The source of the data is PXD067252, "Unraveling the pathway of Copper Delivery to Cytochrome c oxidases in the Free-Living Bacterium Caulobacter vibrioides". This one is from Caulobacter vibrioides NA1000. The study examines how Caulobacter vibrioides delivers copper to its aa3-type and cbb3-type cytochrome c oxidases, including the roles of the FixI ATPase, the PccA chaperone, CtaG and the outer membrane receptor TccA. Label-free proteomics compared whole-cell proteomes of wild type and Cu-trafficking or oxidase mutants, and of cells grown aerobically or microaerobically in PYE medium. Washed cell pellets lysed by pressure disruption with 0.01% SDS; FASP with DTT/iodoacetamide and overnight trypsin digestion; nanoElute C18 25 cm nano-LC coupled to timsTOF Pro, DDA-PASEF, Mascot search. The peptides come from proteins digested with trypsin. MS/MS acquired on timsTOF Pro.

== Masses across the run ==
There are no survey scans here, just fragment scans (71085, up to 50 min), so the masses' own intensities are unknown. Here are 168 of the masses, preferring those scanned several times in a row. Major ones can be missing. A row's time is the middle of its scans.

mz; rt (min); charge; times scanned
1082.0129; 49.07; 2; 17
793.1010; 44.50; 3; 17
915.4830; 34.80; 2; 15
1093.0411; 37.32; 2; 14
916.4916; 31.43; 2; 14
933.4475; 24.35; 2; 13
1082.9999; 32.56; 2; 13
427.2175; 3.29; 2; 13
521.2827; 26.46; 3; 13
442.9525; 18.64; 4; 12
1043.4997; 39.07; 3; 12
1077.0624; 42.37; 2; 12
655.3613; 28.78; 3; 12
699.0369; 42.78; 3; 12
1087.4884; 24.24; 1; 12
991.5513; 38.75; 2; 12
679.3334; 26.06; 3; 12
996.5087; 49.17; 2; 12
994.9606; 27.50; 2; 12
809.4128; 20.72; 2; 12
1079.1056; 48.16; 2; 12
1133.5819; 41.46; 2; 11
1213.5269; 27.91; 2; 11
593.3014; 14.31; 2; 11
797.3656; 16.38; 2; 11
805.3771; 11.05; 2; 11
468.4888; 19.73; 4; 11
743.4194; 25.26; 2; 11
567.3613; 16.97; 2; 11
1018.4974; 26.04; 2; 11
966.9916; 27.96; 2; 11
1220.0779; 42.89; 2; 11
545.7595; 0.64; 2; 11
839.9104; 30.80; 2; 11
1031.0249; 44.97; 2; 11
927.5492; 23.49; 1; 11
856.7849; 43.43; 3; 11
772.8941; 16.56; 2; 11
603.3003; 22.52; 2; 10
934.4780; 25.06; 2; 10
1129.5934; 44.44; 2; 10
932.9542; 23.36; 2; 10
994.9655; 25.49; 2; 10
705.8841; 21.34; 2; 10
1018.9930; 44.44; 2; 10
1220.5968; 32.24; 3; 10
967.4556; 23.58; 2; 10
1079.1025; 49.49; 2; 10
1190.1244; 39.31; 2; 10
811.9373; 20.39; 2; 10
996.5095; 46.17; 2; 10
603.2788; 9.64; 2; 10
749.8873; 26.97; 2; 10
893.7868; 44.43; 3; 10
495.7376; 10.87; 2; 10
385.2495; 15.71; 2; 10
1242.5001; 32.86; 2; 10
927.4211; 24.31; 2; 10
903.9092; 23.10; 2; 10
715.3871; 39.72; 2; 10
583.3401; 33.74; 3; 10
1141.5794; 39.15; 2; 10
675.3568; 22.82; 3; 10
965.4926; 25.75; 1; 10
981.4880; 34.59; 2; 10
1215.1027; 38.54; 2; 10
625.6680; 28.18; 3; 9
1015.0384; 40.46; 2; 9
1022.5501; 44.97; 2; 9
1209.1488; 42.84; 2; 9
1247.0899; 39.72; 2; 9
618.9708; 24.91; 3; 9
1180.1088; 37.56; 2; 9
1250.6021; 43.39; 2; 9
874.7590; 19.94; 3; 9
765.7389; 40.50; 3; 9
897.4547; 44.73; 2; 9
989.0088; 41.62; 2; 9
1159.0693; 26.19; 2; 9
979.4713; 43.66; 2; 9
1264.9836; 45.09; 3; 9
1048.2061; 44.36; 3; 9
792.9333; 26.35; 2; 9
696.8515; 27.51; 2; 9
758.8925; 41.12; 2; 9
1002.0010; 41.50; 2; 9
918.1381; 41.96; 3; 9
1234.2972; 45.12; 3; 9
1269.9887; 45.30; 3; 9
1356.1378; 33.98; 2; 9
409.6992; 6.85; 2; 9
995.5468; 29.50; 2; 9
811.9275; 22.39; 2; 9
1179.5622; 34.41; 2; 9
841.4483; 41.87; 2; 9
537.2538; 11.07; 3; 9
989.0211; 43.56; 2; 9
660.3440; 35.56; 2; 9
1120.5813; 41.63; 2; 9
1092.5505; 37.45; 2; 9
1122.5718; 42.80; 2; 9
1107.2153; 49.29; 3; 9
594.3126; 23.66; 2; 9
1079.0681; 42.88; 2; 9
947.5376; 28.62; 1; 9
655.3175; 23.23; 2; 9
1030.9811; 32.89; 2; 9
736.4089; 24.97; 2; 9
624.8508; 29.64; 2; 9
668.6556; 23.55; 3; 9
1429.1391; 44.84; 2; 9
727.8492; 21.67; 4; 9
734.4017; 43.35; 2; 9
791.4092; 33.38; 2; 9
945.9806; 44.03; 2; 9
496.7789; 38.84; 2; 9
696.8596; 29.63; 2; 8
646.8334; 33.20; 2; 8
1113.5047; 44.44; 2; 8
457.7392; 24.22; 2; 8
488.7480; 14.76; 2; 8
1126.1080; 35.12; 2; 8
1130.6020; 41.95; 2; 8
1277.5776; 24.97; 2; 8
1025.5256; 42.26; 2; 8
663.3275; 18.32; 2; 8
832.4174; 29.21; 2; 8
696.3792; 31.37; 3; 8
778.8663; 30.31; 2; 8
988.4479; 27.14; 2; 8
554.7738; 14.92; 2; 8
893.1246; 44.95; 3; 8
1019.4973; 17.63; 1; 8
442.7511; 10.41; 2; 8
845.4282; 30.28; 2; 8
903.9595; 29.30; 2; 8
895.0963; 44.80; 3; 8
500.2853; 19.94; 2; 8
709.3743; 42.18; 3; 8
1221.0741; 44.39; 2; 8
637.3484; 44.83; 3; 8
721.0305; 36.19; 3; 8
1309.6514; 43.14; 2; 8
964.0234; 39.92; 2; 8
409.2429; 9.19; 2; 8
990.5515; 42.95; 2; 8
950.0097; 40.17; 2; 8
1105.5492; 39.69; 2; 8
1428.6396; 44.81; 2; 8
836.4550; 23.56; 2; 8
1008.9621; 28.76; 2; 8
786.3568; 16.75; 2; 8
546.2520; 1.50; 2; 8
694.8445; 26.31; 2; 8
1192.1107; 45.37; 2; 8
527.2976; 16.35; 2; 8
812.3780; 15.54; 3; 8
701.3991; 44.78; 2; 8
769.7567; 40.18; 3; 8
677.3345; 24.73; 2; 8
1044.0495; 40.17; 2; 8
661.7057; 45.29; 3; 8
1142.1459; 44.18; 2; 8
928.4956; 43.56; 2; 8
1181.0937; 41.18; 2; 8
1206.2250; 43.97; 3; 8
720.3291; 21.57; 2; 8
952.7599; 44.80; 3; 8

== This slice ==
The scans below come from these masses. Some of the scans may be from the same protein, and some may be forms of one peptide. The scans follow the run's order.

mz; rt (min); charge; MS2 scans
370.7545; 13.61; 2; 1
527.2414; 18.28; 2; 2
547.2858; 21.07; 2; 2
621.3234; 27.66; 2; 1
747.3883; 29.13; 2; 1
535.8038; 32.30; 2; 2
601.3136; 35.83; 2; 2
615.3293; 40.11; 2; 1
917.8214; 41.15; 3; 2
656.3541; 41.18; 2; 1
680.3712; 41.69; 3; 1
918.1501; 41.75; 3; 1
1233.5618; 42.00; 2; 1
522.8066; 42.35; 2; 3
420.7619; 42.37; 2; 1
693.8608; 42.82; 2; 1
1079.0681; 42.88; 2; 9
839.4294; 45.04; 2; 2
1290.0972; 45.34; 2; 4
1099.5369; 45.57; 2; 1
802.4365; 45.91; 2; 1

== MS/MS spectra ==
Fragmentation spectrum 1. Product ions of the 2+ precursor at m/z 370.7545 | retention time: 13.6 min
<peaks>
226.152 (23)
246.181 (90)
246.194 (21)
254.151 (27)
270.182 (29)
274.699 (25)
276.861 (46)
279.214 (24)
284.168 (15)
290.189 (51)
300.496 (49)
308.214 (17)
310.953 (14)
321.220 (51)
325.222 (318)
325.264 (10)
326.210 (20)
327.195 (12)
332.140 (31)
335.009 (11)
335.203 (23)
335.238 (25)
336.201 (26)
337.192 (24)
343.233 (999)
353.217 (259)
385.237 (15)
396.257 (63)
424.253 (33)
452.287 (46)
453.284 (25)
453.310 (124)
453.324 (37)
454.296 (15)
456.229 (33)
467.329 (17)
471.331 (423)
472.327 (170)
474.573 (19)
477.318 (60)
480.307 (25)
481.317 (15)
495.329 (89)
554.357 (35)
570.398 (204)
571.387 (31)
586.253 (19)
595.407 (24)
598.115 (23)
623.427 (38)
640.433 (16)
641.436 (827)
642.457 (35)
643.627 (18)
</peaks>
What each peak is:
  246.181 y2
  270.182 b3
  321.220 y6²⁺
  325.222 y3-H2O
  326.210 y3-NH3
  343.233 y3
  471.331 y4
  477.318 b5-H2O
  495.329 b5
  570.398 y5
  641.436 y6
Putative peptide: VAVKPVK - 99%
Protein: GTPase Der (der, A0A0H3CA55)

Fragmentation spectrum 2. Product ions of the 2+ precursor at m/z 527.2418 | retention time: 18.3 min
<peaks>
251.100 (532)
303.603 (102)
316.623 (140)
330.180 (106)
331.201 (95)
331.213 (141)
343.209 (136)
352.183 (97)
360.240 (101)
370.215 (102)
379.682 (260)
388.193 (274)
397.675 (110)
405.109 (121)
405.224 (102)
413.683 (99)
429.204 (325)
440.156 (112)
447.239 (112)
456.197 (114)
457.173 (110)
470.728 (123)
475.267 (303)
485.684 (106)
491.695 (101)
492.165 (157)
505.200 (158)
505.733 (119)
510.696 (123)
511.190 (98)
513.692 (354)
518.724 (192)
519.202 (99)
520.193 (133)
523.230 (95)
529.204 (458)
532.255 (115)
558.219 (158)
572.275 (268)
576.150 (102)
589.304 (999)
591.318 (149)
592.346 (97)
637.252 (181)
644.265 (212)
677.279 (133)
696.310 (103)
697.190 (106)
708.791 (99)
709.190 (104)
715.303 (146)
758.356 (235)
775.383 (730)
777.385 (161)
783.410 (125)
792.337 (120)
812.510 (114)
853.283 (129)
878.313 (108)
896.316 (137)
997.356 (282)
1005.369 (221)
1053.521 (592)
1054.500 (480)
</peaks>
What each peak is:
  251.100 a2
  343.209 y3-NH3
  360.240 y3
  379.682 y6-NH3²⁺
  388.193 y6²⁺
  475.267 y4
  518.724 precursor-NH3²⁺
  572.275 y5-NH3
  589.304 y5
  758.356 y6-NH3
  775.383 y6
Putative peptide: DYWNDKGR - 99%
Protein: Aldo-keto reductase (CCNA_02724, A0A0H3CBB2)

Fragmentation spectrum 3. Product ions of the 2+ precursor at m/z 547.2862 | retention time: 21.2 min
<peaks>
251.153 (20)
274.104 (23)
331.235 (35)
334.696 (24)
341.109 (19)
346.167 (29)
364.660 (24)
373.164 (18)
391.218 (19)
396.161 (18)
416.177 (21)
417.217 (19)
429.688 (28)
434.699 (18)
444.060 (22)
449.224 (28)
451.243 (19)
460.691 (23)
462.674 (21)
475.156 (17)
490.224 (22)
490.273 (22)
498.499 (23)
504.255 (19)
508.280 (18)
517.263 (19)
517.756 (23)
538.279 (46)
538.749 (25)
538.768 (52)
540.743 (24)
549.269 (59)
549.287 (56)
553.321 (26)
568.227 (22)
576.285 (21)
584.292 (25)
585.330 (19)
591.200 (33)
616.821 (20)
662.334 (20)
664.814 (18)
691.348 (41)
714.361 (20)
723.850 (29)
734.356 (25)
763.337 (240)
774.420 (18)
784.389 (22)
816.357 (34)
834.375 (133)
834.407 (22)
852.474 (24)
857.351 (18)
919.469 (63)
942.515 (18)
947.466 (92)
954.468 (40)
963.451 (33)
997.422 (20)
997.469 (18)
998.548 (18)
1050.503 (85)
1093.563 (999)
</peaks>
What each peak is:
  274.104 internal SDA
  331.235 y3
  373.164 b7-H2O²⁺
  504.255 b4
  538.279 precursor-H2O²⁺
  538.768 precursor-NH3²⁺
  763.337 b7
  816.357 b8-H2O
  834.375 b8
  919.469 y9-H2O
  947.466 b9
  1093.563 precursor
Putative peptide: REAFGSDALK - 50%
Protein: Ribonuclease D (rnd, A0A0H3CAA2), if the peptide is right

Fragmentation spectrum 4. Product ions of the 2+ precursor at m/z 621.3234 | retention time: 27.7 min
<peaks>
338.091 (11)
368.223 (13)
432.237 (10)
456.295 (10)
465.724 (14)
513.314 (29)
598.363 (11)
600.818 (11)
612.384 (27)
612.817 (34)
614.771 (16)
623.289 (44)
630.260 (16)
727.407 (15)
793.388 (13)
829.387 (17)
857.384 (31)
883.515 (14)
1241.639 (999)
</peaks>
What each peak is:
  368.223 y3-NH3
  456.295 y4
  513.314 y5
  612.384 y6
  612.817 precursor-NH3²⁺
  630.260 b5
  727.407 y7
  857.384 b8
  883.515 y8
  1241.639 precursor
Putative peptide: GWDRDVGAPLR - 90%
Protein: TIGR02444 family protein (CCNA_03398, A0A0H3CC77)

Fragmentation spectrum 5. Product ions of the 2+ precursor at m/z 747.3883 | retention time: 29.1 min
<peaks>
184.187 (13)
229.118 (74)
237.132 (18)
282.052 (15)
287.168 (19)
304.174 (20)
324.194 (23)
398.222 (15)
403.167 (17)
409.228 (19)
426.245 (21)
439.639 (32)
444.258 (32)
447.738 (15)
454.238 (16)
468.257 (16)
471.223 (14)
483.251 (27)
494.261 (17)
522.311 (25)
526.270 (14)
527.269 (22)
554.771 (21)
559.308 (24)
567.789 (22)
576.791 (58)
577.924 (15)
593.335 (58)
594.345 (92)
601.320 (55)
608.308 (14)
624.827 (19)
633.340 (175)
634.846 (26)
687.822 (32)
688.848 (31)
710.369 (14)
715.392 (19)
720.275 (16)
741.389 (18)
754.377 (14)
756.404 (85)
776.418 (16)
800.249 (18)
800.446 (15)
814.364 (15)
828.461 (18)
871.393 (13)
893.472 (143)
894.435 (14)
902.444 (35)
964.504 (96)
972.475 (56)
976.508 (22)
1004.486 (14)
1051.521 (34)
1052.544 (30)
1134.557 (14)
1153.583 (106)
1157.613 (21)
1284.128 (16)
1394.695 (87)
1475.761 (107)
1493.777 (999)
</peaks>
What each peak is:
  229.118 b2
  324.194 b3-H2O
  522.311 y4
  526.270 y9²⁺
  567.789 y10-H2O²⁺
  576.791 y10²⁺
  593.335 y5
  601.320 b6
  624.827 y11-NH3²⁺
  633.340 y11²⁺
  688.848 y12-H2O²⁺
  756.404 y6
  893.472 y7
  964.504 y8
  972.475 b9
  1051.521 y9
  1134.557 y10-H2O
  1394.695 y12
  1493.777 precursor
Putative peptide: VEITSAHYAAIYR - 99%
Protein: Alpha-1,2-mannosidase (CCNA_00610, A0A0H3C5V0)

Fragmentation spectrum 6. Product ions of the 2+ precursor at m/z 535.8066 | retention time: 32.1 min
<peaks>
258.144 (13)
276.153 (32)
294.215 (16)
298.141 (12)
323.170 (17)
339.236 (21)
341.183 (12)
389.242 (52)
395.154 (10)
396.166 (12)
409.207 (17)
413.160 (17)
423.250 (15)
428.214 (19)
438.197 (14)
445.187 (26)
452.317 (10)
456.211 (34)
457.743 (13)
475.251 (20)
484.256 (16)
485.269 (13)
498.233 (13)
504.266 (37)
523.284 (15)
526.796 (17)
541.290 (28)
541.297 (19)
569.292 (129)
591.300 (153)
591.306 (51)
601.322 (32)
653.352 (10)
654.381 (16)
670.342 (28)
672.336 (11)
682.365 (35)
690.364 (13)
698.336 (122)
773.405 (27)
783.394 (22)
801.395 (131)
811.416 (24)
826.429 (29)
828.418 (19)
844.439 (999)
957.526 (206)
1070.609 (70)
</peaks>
What each peak is:
  258.144 y2-H2O
  276.153 y2
  341.183 internal AT[Dehydrated]VS
  389.242 y3
  504.266 y4
  526.796 precursor-H2O²⁺
  591.300 y5
  654.381 a7
  682.365 b7
  690.364 y6
  773.405 y7
  826.429 y8-H2O
  844.439 y8
  957.526 y9
  1070.609 precursor
Putative peptide: LIAT[Dehydrated]VSDLEK - 90%
Protein: Ribonuclease D (rnd, A0A0H3CAA2)

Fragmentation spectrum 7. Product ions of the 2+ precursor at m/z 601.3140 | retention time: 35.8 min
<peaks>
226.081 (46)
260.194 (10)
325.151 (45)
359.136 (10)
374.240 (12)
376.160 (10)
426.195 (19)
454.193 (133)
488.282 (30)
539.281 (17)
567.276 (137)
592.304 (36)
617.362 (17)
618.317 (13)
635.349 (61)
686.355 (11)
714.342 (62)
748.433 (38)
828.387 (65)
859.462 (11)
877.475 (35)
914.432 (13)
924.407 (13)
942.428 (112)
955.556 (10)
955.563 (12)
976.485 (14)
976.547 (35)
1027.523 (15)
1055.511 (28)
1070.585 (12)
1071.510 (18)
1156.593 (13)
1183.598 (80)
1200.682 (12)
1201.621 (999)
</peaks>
What each peak is:
  226.081 b2
  260.194 y2
  325.151 b3
  374.240 y3
  376.160 internal FNN
  426.195 a4
  454.193 b4
  488.282 y4
  539.281 a5
  567.276 b5
  592.304 precursor-H2O²⁺
  618.317 y5-NH3
  635.349 y5
  714.342 b6
  748.433 y6
  828.387 b7
  859.462 y7-H2O
  877.475 y7
  914.432 a8
  942.428 b8
  976.547 y8
  1027.523 a9
  1055.511 b9
  1201.621 precursor
Putative peptide: QD[Dehydrated]VEIFNNLK - 85%
Protein: Ribonuclease D (rnd, A0A0H3CAA2)

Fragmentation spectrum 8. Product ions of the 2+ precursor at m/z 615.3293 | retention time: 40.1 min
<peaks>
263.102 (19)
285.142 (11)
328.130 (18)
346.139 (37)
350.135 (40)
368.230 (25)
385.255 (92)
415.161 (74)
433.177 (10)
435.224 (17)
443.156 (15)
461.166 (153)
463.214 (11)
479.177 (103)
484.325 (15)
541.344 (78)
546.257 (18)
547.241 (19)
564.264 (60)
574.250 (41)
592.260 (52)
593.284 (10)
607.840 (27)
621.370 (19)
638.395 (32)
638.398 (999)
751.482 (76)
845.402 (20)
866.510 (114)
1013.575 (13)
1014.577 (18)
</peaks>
What each peak is:
  263.102 internal FD
  346.139 b3-H2O
  350.135 internal SFD
  368.230 y3-NH3
  385.255 y3
  461.166 b4-H2O
  479.177 b4
  484.325 y4
  541.344 y5
  564.264 a5
  574.250 b5-H2O
  592.260 b5
  621.370 y6-NH3
  638.398 y6
  751.482 y7
  845.402 b8
  866.510 y8
  1013.575 y9
Putative peptide: ESFDLPGVPLR - 99%
Protein: GTPase Der (der, A0A0H3CA55)

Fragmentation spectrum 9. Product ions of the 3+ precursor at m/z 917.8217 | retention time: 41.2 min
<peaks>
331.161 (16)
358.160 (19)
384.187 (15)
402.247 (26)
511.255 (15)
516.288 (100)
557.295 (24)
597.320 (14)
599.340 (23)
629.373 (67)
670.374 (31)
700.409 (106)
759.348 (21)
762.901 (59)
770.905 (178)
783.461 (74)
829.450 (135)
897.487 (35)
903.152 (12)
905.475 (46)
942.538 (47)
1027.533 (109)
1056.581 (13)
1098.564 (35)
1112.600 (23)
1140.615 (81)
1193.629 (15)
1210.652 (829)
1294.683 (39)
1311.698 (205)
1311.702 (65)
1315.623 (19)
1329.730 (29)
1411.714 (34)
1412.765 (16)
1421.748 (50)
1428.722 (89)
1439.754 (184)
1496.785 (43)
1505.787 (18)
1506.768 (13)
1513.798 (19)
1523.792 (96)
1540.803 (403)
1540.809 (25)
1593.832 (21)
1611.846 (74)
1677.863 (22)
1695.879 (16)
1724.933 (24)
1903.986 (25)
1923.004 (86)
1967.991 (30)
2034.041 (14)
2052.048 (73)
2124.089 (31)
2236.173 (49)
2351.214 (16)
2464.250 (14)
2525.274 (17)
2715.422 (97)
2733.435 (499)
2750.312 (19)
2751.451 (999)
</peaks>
What each peak is:
  331.161 internal TQT
  358.160 internal IDE
  384.187 internal QTPG
  402.247 y3
  511.255 internal PGNLE
  516.288 y4
  597.320 b11-H2O²⁺
  599.340 b5
  629.373 y5
  670.374 b6
  700.409 y6
  762.901 b14-NH3²⁺
  770.905 y14²⁺
  783.461 b7
  829.450 y7
  905.475 b17²⁺
  942.538 y8
  1027.533 b9
  1056.581 y9
  1140.615 b10
  1193.629 b11-H2O
  1210.652 y11
  1294.683 b12-H2O
  1311.702 y12
  1421.748 y13-H2O
  1439.754 y13
  1523.792 b14-H2O
  1540.809 y14
  1593.832 y15-H2O
  1611.846 y15
  1677.863 b16-H2O
  1695.879 b16
  1724.933 y16
  1923.004 b18
  2034.041 b19-H2O
  2052.048 b19
  2236.173 b21
  2464.250 b23
  2525.274 y23
  2751.451 precursor
Putative peptide: ILKDEAIDELATQTPGNLEALNNLR - 99%
Protein: Ribonuclease D (rnd, A0A0H3CAA2)

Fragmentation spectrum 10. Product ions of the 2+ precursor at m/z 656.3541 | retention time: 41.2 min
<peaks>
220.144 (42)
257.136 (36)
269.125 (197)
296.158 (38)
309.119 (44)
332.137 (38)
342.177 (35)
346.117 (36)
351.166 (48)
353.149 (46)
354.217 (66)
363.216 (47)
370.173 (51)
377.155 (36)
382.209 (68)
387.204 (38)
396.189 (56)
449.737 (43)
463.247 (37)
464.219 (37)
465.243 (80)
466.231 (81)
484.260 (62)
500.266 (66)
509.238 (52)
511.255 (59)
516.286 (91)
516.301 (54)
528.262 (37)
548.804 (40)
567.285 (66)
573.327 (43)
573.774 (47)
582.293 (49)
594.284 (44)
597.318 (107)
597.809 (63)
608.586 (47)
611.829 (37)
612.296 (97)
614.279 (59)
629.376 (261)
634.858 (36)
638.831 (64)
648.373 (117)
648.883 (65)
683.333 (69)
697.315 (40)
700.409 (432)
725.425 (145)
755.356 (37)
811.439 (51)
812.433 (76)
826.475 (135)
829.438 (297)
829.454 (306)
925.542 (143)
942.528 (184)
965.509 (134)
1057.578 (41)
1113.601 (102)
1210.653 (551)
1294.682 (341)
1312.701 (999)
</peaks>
Relative to scan 9, the neutral mass is about 1439.75 Da lighter. Shared peaks include that scan's y4, y5, y6, y7, y8 and y11. Moved by the same mass: that scan's b19 to 612.296 (b6 here).
What each peak is:
  269.125 internal PGN
  342.177 a4
  353.149 b4-NH3
  370.173 b4
  382.209 internal PGNL
  465.243 b5-H2O
  466.231 b5-NH3
  516.286 y4
  594.284 b6-H2O
  597.318 y11-NH3²⁺
  612.296 b6
  629.376 y5
  683.333 b7
  700.409 y6
  811.439 y7-H2O
  812.433 y7-NH3
  829.454 y7
  942.528 y8
  1113.601 y10
  1210.653 y11
Putative peptide: TPGNLEALNNLR - 99%
Protein: Ribonuclease D (rnd, A0A0H3CAA2)

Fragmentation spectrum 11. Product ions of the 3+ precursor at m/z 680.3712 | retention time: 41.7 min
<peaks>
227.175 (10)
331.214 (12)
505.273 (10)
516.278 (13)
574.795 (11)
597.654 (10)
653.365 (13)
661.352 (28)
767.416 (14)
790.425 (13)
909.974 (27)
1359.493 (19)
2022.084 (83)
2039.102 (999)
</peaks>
What each peak is:
  331.214 y2
  505.273 b10²⁺
  653.365 b7
  767.416 b8
  2039.102 precursor
Putative peptide: RPGLSAANIEAAVEESLRR - 60%
Protein: Aldo-keto reductase (CCNA_02724, A0A0H3CBB2), if the peptide is right

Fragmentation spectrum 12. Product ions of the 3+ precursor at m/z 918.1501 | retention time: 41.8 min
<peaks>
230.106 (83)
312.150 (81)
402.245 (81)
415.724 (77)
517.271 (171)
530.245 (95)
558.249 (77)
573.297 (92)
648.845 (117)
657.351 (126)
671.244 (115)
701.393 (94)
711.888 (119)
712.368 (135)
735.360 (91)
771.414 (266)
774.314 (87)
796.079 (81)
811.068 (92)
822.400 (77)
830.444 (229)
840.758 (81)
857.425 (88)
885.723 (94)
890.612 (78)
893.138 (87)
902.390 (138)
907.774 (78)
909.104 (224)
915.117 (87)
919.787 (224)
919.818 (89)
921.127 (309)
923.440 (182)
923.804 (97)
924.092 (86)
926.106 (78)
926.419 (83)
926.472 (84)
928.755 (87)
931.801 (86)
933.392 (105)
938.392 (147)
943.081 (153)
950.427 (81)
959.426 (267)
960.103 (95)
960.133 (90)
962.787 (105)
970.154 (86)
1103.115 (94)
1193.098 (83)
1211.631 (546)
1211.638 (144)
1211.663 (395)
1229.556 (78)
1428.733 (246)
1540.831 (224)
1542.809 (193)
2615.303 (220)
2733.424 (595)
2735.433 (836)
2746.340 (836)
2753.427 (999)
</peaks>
Against scan 9, this peptide measures about 0.99 Da heavier. Recurring here: scan 9's y3. Moved by the same mass: scan 9's y4 to 517.271, y6 to 701.393, y7 to 830.444, y11 to 1211.638.
What each peak is:
  402.245 y3
  415.724 y7²⁺
  517.271 y4
  701.393 y6
  711.888 b13-H2O²⁺
  712.368 b13-NH3²⁺
  771.414 b14²⁺
  830.444 y7
  1211.638 y11
  1211.663 b11
Putative peptide: ILKDEAIDELATQTPGNLEALN[Deamidated]NLR - 70%
Protein: Ribonuclease D (rnd, A0A0H3CAA2), if the peptide is right

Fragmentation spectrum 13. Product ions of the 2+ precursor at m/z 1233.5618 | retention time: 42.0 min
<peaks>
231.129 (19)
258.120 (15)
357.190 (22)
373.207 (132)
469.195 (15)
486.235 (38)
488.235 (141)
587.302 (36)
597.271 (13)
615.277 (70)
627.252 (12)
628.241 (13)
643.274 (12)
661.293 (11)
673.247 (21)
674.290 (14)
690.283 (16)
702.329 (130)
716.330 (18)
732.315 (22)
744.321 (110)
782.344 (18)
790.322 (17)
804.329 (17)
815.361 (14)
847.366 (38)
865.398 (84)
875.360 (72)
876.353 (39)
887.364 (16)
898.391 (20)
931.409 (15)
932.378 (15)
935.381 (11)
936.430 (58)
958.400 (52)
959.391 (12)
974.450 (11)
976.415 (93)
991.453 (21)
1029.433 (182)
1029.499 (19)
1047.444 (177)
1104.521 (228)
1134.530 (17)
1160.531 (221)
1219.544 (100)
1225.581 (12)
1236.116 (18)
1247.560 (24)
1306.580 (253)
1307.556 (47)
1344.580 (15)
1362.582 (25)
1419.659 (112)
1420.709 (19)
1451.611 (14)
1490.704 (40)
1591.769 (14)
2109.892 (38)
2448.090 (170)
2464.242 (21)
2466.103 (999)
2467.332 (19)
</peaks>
What each peak is:
  258.120 b2
  357.190 b3
  373.207 y3
  486.235 b4
  488.235 y4
  587.302 y5
  597.271 b5-H2O
  615.277 b5
  702.329 y6
  744.321 b6
  847.366 a7
  865.398 y7
  875.360 b7
  936.430 y8
  958.400 b8-H2O
  976.415 b8
  1029.433 b9-H2O
  1047.444 b9
  1104.521 y10
  1160.531 b10
  1219.544 y11
  1247.560 b11
  1306.580 y12
  1344.580 b12-H2O
  1362.582 b12
  1419.659 y13
  1490.704 y14
  1591.769 y15
  2109.892 y19
  2466.103 precursor
Putative peptide: AWVEEEMTAISDPAAYDVDPEK - 90%
Protein: Ribonuclease D (rnd, A0A0H3CAA2)

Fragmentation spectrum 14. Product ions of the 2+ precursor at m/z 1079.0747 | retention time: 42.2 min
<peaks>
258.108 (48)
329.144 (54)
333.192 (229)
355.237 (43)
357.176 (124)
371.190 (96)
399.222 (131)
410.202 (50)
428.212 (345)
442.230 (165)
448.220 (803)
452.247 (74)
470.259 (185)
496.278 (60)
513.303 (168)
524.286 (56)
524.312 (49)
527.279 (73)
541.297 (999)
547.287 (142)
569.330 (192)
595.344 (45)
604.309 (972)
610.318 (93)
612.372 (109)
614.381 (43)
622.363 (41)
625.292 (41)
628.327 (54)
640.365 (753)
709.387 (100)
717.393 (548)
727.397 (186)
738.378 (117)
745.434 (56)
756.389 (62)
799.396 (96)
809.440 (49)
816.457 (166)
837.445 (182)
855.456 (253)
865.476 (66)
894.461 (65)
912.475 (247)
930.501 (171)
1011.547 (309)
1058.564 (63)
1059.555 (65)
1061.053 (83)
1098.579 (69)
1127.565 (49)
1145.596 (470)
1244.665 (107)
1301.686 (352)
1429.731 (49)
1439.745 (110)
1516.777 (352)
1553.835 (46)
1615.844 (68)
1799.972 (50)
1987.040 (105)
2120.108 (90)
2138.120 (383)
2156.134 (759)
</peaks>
What each peak is: no assignments
Putative peptide: none found
Seems to contain ions of: AVADALVSQGVSQNVLGVDWK, charge 2, m/z 1078.57; its peaks: y2 333.192, b4 357.176, b5 428.212, y3 448.220, b6 541.297, y4 547.287, y5 604.309, b7 640.365, y6 717.393, b8 727.397, y7 816.457, b9 855.456, b10 912.475, y8 930.501, b11 1011.547, y9 1058.564, b12 1098.579, y10 1145.596, y11 1244.665, y12 1301.686, b15 1439.745, y14 1516.777, y15 1615.844, y17 1799.972

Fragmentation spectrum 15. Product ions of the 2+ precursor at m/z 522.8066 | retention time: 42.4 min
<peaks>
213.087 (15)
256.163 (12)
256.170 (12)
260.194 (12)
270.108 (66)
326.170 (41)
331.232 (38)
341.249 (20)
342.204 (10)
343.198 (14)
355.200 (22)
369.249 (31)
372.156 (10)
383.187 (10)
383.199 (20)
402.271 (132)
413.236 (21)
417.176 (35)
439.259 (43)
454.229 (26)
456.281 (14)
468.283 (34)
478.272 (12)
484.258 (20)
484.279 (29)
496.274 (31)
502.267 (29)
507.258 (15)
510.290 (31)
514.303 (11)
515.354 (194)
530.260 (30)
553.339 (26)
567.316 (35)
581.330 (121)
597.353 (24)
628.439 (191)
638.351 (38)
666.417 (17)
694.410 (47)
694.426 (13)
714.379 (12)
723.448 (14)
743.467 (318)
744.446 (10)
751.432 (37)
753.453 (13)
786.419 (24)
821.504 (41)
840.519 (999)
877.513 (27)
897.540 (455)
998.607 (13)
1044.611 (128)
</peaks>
What each peak is:
  213.087 internal PD
  260.194 y2
  270.108 internal GPD
  326.170 internal PDL
  331.232 y3
  342.204 internal DLL
  369.249 internal LLAA
  402.271 y4
  413.236 internal DLLA
  417.176 b4
  502.267 a5
  510.290 internal PDLLA
  515.354 y5
  530.260 b5
  581.330 internal PDLLAA
  628.439 y6
  714.379 b7
  743.467 y7
  840.519 y8
  897.540 y9
  1044.611 precursor
Putative peptide: FGPDLLAAIK - 99%
Protein: Ribonuclease D (rnd, A0A0H3CAA2)

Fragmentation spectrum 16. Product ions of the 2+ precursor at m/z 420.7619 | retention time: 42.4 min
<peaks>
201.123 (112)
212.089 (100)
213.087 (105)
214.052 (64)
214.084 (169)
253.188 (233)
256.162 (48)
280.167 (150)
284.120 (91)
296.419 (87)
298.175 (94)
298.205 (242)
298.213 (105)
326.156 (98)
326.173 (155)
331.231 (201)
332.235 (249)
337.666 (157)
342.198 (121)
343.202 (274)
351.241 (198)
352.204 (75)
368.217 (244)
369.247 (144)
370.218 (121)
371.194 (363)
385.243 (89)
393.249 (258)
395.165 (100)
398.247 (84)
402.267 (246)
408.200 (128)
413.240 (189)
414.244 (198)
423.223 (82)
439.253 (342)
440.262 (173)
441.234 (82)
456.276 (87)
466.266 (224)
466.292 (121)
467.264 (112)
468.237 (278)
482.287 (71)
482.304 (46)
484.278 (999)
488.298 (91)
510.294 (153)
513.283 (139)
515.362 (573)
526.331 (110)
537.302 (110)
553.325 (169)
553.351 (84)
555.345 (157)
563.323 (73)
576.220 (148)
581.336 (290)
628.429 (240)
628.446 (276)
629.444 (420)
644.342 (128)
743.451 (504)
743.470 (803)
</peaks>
Compared with scan 15, the neutral mass is about 204.09 Da lighter. Recurring here: scan 15's y3, y4, y5, y6 and y7. Shifted by that mass: scan 15's b4 to 213.087 (b2 here), b5 to 326.173 (b3 here), b7 to 510.294 (b5 here).
What each peak is:
  213.087 b2
  298.175 a3
  298.213 internal LLA
  326.173 b3
  331.231 y3
  385.243 y4-NH3
  402.267 y4
  413.240 internal DLLA
  439.253 b4
  510.294 b5
  515.362 y5
  563.323 b6-H2O
  581.336 b6
  628.446 y6
  743.470 y7
Putative peptide: PDLLAAIK - 99%
Protein: Ribonuclease D (rnd, A0A0H3CAA2)

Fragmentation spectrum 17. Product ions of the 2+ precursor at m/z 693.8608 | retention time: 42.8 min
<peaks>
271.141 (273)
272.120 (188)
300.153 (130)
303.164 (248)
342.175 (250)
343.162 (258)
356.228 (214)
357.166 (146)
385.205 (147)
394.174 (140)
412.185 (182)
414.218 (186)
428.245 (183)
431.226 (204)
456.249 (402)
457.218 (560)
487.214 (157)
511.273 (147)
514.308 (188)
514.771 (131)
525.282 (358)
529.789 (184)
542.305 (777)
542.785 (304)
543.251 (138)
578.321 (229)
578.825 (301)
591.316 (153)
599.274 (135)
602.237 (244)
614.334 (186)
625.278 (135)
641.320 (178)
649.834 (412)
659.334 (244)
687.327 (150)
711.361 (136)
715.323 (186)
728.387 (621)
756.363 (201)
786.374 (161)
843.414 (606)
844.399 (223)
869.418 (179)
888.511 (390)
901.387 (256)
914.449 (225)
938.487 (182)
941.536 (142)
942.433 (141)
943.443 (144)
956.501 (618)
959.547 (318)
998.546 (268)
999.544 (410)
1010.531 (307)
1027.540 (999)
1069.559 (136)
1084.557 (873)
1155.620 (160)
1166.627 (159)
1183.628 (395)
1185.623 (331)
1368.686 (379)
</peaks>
What each peak is:
  271.141 internal GVN
  300.153 internal DLA
  303.164 y3
  342.175 y4-H2O
  343.162 y4-NH3
  356.228 b3
  431.226 y5
  525.282 b4-NH3
  542.305 b4
  542.785 b9²⁺
  602.237 internal NWWD
  641.320 y7-H2O
  659.334 y7
  711.361 b5-NH3
  728.387 b5
  843.414 b6
  938.487 b7-H2O
  956.501 b7
  999.544 a8
  1027.540 b8
  1084.557 b9
  1183.628 b10
Putative peptide: LKNWWDLAGVNA - 99%
Protein: Creatinine amidohydrolase family protein (CCNA_03693, A0A0H3CFN8)

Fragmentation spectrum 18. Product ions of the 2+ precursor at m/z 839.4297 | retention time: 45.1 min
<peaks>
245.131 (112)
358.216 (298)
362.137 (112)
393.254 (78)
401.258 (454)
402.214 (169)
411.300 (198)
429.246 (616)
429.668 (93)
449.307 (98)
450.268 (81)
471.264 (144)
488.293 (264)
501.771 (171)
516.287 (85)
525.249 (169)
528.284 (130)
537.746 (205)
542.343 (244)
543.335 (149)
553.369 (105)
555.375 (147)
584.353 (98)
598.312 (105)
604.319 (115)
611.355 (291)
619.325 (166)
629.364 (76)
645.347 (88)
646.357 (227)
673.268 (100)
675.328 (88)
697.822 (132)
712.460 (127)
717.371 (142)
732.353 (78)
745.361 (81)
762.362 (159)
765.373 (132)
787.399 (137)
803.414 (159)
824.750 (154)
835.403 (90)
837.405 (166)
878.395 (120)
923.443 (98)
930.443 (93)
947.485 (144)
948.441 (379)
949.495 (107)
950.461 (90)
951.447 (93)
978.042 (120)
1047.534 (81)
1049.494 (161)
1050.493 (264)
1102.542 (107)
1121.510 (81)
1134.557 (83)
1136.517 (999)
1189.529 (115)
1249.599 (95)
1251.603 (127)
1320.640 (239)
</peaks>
What each peak is:
  245.131 b2
  358.216 b3
  401.258 a4
  429.246 b4
  525.249 y8²⁺
  528.284 y4-H2O
  542.343 b5
  611.355 b6-H2O
  629.364 b6
  675.328 y5
  717.371 y12²⁺
  762.362 y6
  930.443 y7-H2O
  948.441 y7
  1049.494 y8
  1136.517 y9
  1249.599 y10
  1320.640 y11
Putative peptide: MLLALSTWSEIEER - 99%
Protein: Creatinine amidohydrolase family protein (CCNA_03693, A0A0H3CFN8)

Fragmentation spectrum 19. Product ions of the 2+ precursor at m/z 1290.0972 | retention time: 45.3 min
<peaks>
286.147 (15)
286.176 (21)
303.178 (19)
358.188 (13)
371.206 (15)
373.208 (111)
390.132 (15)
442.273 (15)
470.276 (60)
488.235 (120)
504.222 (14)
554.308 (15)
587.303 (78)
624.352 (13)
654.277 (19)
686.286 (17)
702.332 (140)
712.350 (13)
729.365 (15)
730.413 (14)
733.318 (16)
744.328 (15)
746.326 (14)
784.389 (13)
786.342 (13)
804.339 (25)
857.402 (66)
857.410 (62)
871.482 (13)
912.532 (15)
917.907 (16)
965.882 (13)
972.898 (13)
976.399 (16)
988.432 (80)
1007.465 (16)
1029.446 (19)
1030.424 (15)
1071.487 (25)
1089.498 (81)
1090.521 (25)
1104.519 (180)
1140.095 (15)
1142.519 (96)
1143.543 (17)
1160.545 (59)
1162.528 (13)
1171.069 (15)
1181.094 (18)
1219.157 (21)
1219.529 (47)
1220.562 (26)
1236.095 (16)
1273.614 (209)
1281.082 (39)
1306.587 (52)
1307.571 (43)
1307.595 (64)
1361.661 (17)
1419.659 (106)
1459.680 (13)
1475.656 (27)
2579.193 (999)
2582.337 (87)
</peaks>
Relative to scan 13, the neutral mass is about 113.07 Da heavier. Shared peaks include that scan's y3, y4, y5, y6, y10, y11, y12 and y13. Moved by the same mass: scan 13's b6 to 857.402 (b7 here), b7 to 988.432 (b8 here), b8 to 1089.498 (b9 here), b10 to 1273.614 (b11 here), b12 to 1475.656 (b13 here).
What each peak is:
  286.176 internal TAI
  371.206 b3
  373.208 y3
  390.132 internal EEM
  470.276 b4
  488.235 y4
  587.303 y5
  702.332 y6
  857.402 b7
  917.907 y17-NH3²⁺
  988.432 b8
  1007.465 y9
  1071.487 b9-H2O
  1089.498 b9
  1104.519 y10
  1142.519 b10-H2O
  1160.545 b10
  1219.529 y11
  1273.614 b11
  1281.082 precursor-H2O²⁺
  1306.587 y12
  1307.595 y12 iso1
  1419.659 y13
  1475.656 b13
  2579.193 precursor
Putative peptide: LAWVEEEMTAISDPAAYDVDPEK - 99%
Protein: Ribonuclease D (rnd, A0A0H3CAA2)

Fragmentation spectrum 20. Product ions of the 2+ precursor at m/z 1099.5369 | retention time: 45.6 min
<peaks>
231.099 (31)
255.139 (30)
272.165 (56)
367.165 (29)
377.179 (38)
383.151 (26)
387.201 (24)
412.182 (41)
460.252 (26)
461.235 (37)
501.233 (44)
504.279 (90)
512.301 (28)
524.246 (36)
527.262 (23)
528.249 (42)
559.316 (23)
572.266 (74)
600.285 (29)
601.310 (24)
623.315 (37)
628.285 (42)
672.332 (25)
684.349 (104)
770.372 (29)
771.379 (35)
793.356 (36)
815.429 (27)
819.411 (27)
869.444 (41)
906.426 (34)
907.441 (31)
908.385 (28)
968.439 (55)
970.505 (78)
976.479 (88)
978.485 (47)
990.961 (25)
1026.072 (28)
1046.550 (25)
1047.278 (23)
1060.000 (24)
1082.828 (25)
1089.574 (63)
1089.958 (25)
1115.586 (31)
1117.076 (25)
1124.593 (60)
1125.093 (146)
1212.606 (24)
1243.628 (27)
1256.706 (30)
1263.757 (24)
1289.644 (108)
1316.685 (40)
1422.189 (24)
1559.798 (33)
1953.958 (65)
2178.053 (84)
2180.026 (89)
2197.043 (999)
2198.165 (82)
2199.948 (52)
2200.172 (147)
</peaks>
What each peak is:
  377.179 y3
  412.182 b4-H2O
  501.233 b5
  524.246 y4
  572.266 b6
  623.315 y5
  770.372 y6
  970.505 y8
Putative peptide: AQTEAAIEEADVSLFVFDSR - 90%
Protein: GTPase Der (der, A0A0H3CA55)

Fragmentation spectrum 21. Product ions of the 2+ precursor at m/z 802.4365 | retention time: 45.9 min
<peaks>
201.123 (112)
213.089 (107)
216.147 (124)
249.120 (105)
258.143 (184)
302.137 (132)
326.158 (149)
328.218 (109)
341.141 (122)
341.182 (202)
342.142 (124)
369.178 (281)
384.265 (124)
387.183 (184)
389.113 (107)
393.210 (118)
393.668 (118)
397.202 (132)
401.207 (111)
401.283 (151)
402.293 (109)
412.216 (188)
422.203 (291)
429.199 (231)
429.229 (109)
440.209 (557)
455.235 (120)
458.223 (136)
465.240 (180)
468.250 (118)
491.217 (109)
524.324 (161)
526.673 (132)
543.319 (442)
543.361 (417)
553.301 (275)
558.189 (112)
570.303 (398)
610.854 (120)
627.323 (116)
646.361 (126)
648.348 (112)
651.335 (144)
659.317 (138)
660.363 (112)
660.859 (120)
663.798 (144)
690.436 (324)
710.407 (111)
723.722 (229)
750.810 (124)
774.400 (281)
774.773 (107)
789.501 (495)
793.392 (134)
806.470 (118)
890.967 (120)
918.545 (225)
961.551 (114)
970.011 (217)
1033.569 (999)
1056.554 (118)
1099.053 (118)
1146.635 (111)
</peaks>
What each peak is:
  258.143 a3
  369.178 b4-H2O
  384.265 y3-NH3
  387.183 b4
  401.283 y3
  429.199 internal ALDE
  440.209 b5-H2O
  458.223 b5
  491.217 internal DEVF
  543.361 y5
  553.301 b6-H2O
  690.436 y6
  789.501 y7
  918.545 y8
  1033.569 y9
  1146.635 y10
Putative peptide: EGVTALDEVFAAILR - 99%
Protein: GTPase Der (der, A0A0H3CA55)

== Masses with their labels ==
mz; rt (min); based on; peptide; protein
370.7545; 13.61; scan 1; VAVKPVK; der
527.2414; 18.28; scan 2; DYWNDKGR; Aldo-keto reductase (A0A0H3CBB2)
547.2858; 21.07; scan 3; REAFGSDALK (uncertain); rnd, if the peptide is right
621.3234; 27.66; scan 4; GWDRDVGAPLR; TIGR02444 family protein (A0A0H3CC77)
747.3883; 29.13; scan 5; VEITSAHYAAIYR; Alpha-1,2-mannosidase (A0A0H3C5V0)
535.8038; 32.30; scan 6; LIAT[Dehydrated]VSDLEK; rnd
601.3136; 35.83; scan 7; QD[Dehydrated]VEIFNNLK; rnd
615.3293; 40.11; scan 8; ESFDLPGVPLR; der
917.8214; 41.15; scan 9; ILKDEAIDELATQTPGNLEALNNLR; rnd
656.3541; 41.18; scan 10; TPGNLEALNNLR; rnd
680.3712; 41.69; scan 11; RPGLSAANIEAAVEESLRR (uncertain); Aldo-keto reductase (A0A0H3CBB2), if the peptide is right
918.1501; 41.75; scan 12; ILKDEAIDELATQTPGNLEALN[Deamidated]NLR (uncertain); rnd, if the peptide is right
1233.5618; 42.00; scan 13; AWVEEEMTAISDPAAYDVDPEK; rnd
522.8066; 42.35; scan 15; FGPDLLAAIK; rnd
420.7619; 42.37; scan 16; PDLLAAIK; rnd
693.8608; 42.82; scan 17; LKNWWDLAGVNA; Creatinine amidohydrolase family protein (A0A0H3CFN8)
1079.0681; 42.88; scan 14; unknown; -
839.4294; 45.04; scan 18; MLLALSTWSEIEER; Creatinine amidohydrolase family protein (A0A0H3CFN8)
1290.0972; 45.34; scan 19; LAWVEEEMTAISDPAAYDVDPEK; rnd
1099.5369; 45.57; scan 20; AQTEAAIEEADVSLFVFDSR; der
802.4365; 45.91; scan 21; EGVTALDEVFAAILR; der

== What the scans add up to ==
- Scans 1, 8, 20 and 21: 4 peptides of GTPase Der (der, A0A0H3CA55). These scans cover residues 74-108, 422-432 and 501-507 of its 588 residues.
- Scans 6, 7, 9, 10, 13, 15, 16 and 19: 8 peptides of Ribonuclease D (rnd, A0A0H3CAA2). These scans cover residues 83-92, 174-196, 235-259, 270-279 and 327-336 of its 389 residues. Scans 3 and 12 may belong here too.
- Scans 17 and 18: 2 peptides of Creatinine amidohydrolase family protein (CCNA_03693, A0A0H3CFN8). These scans cover residues 1-14 and 143-154 of its 251 residues.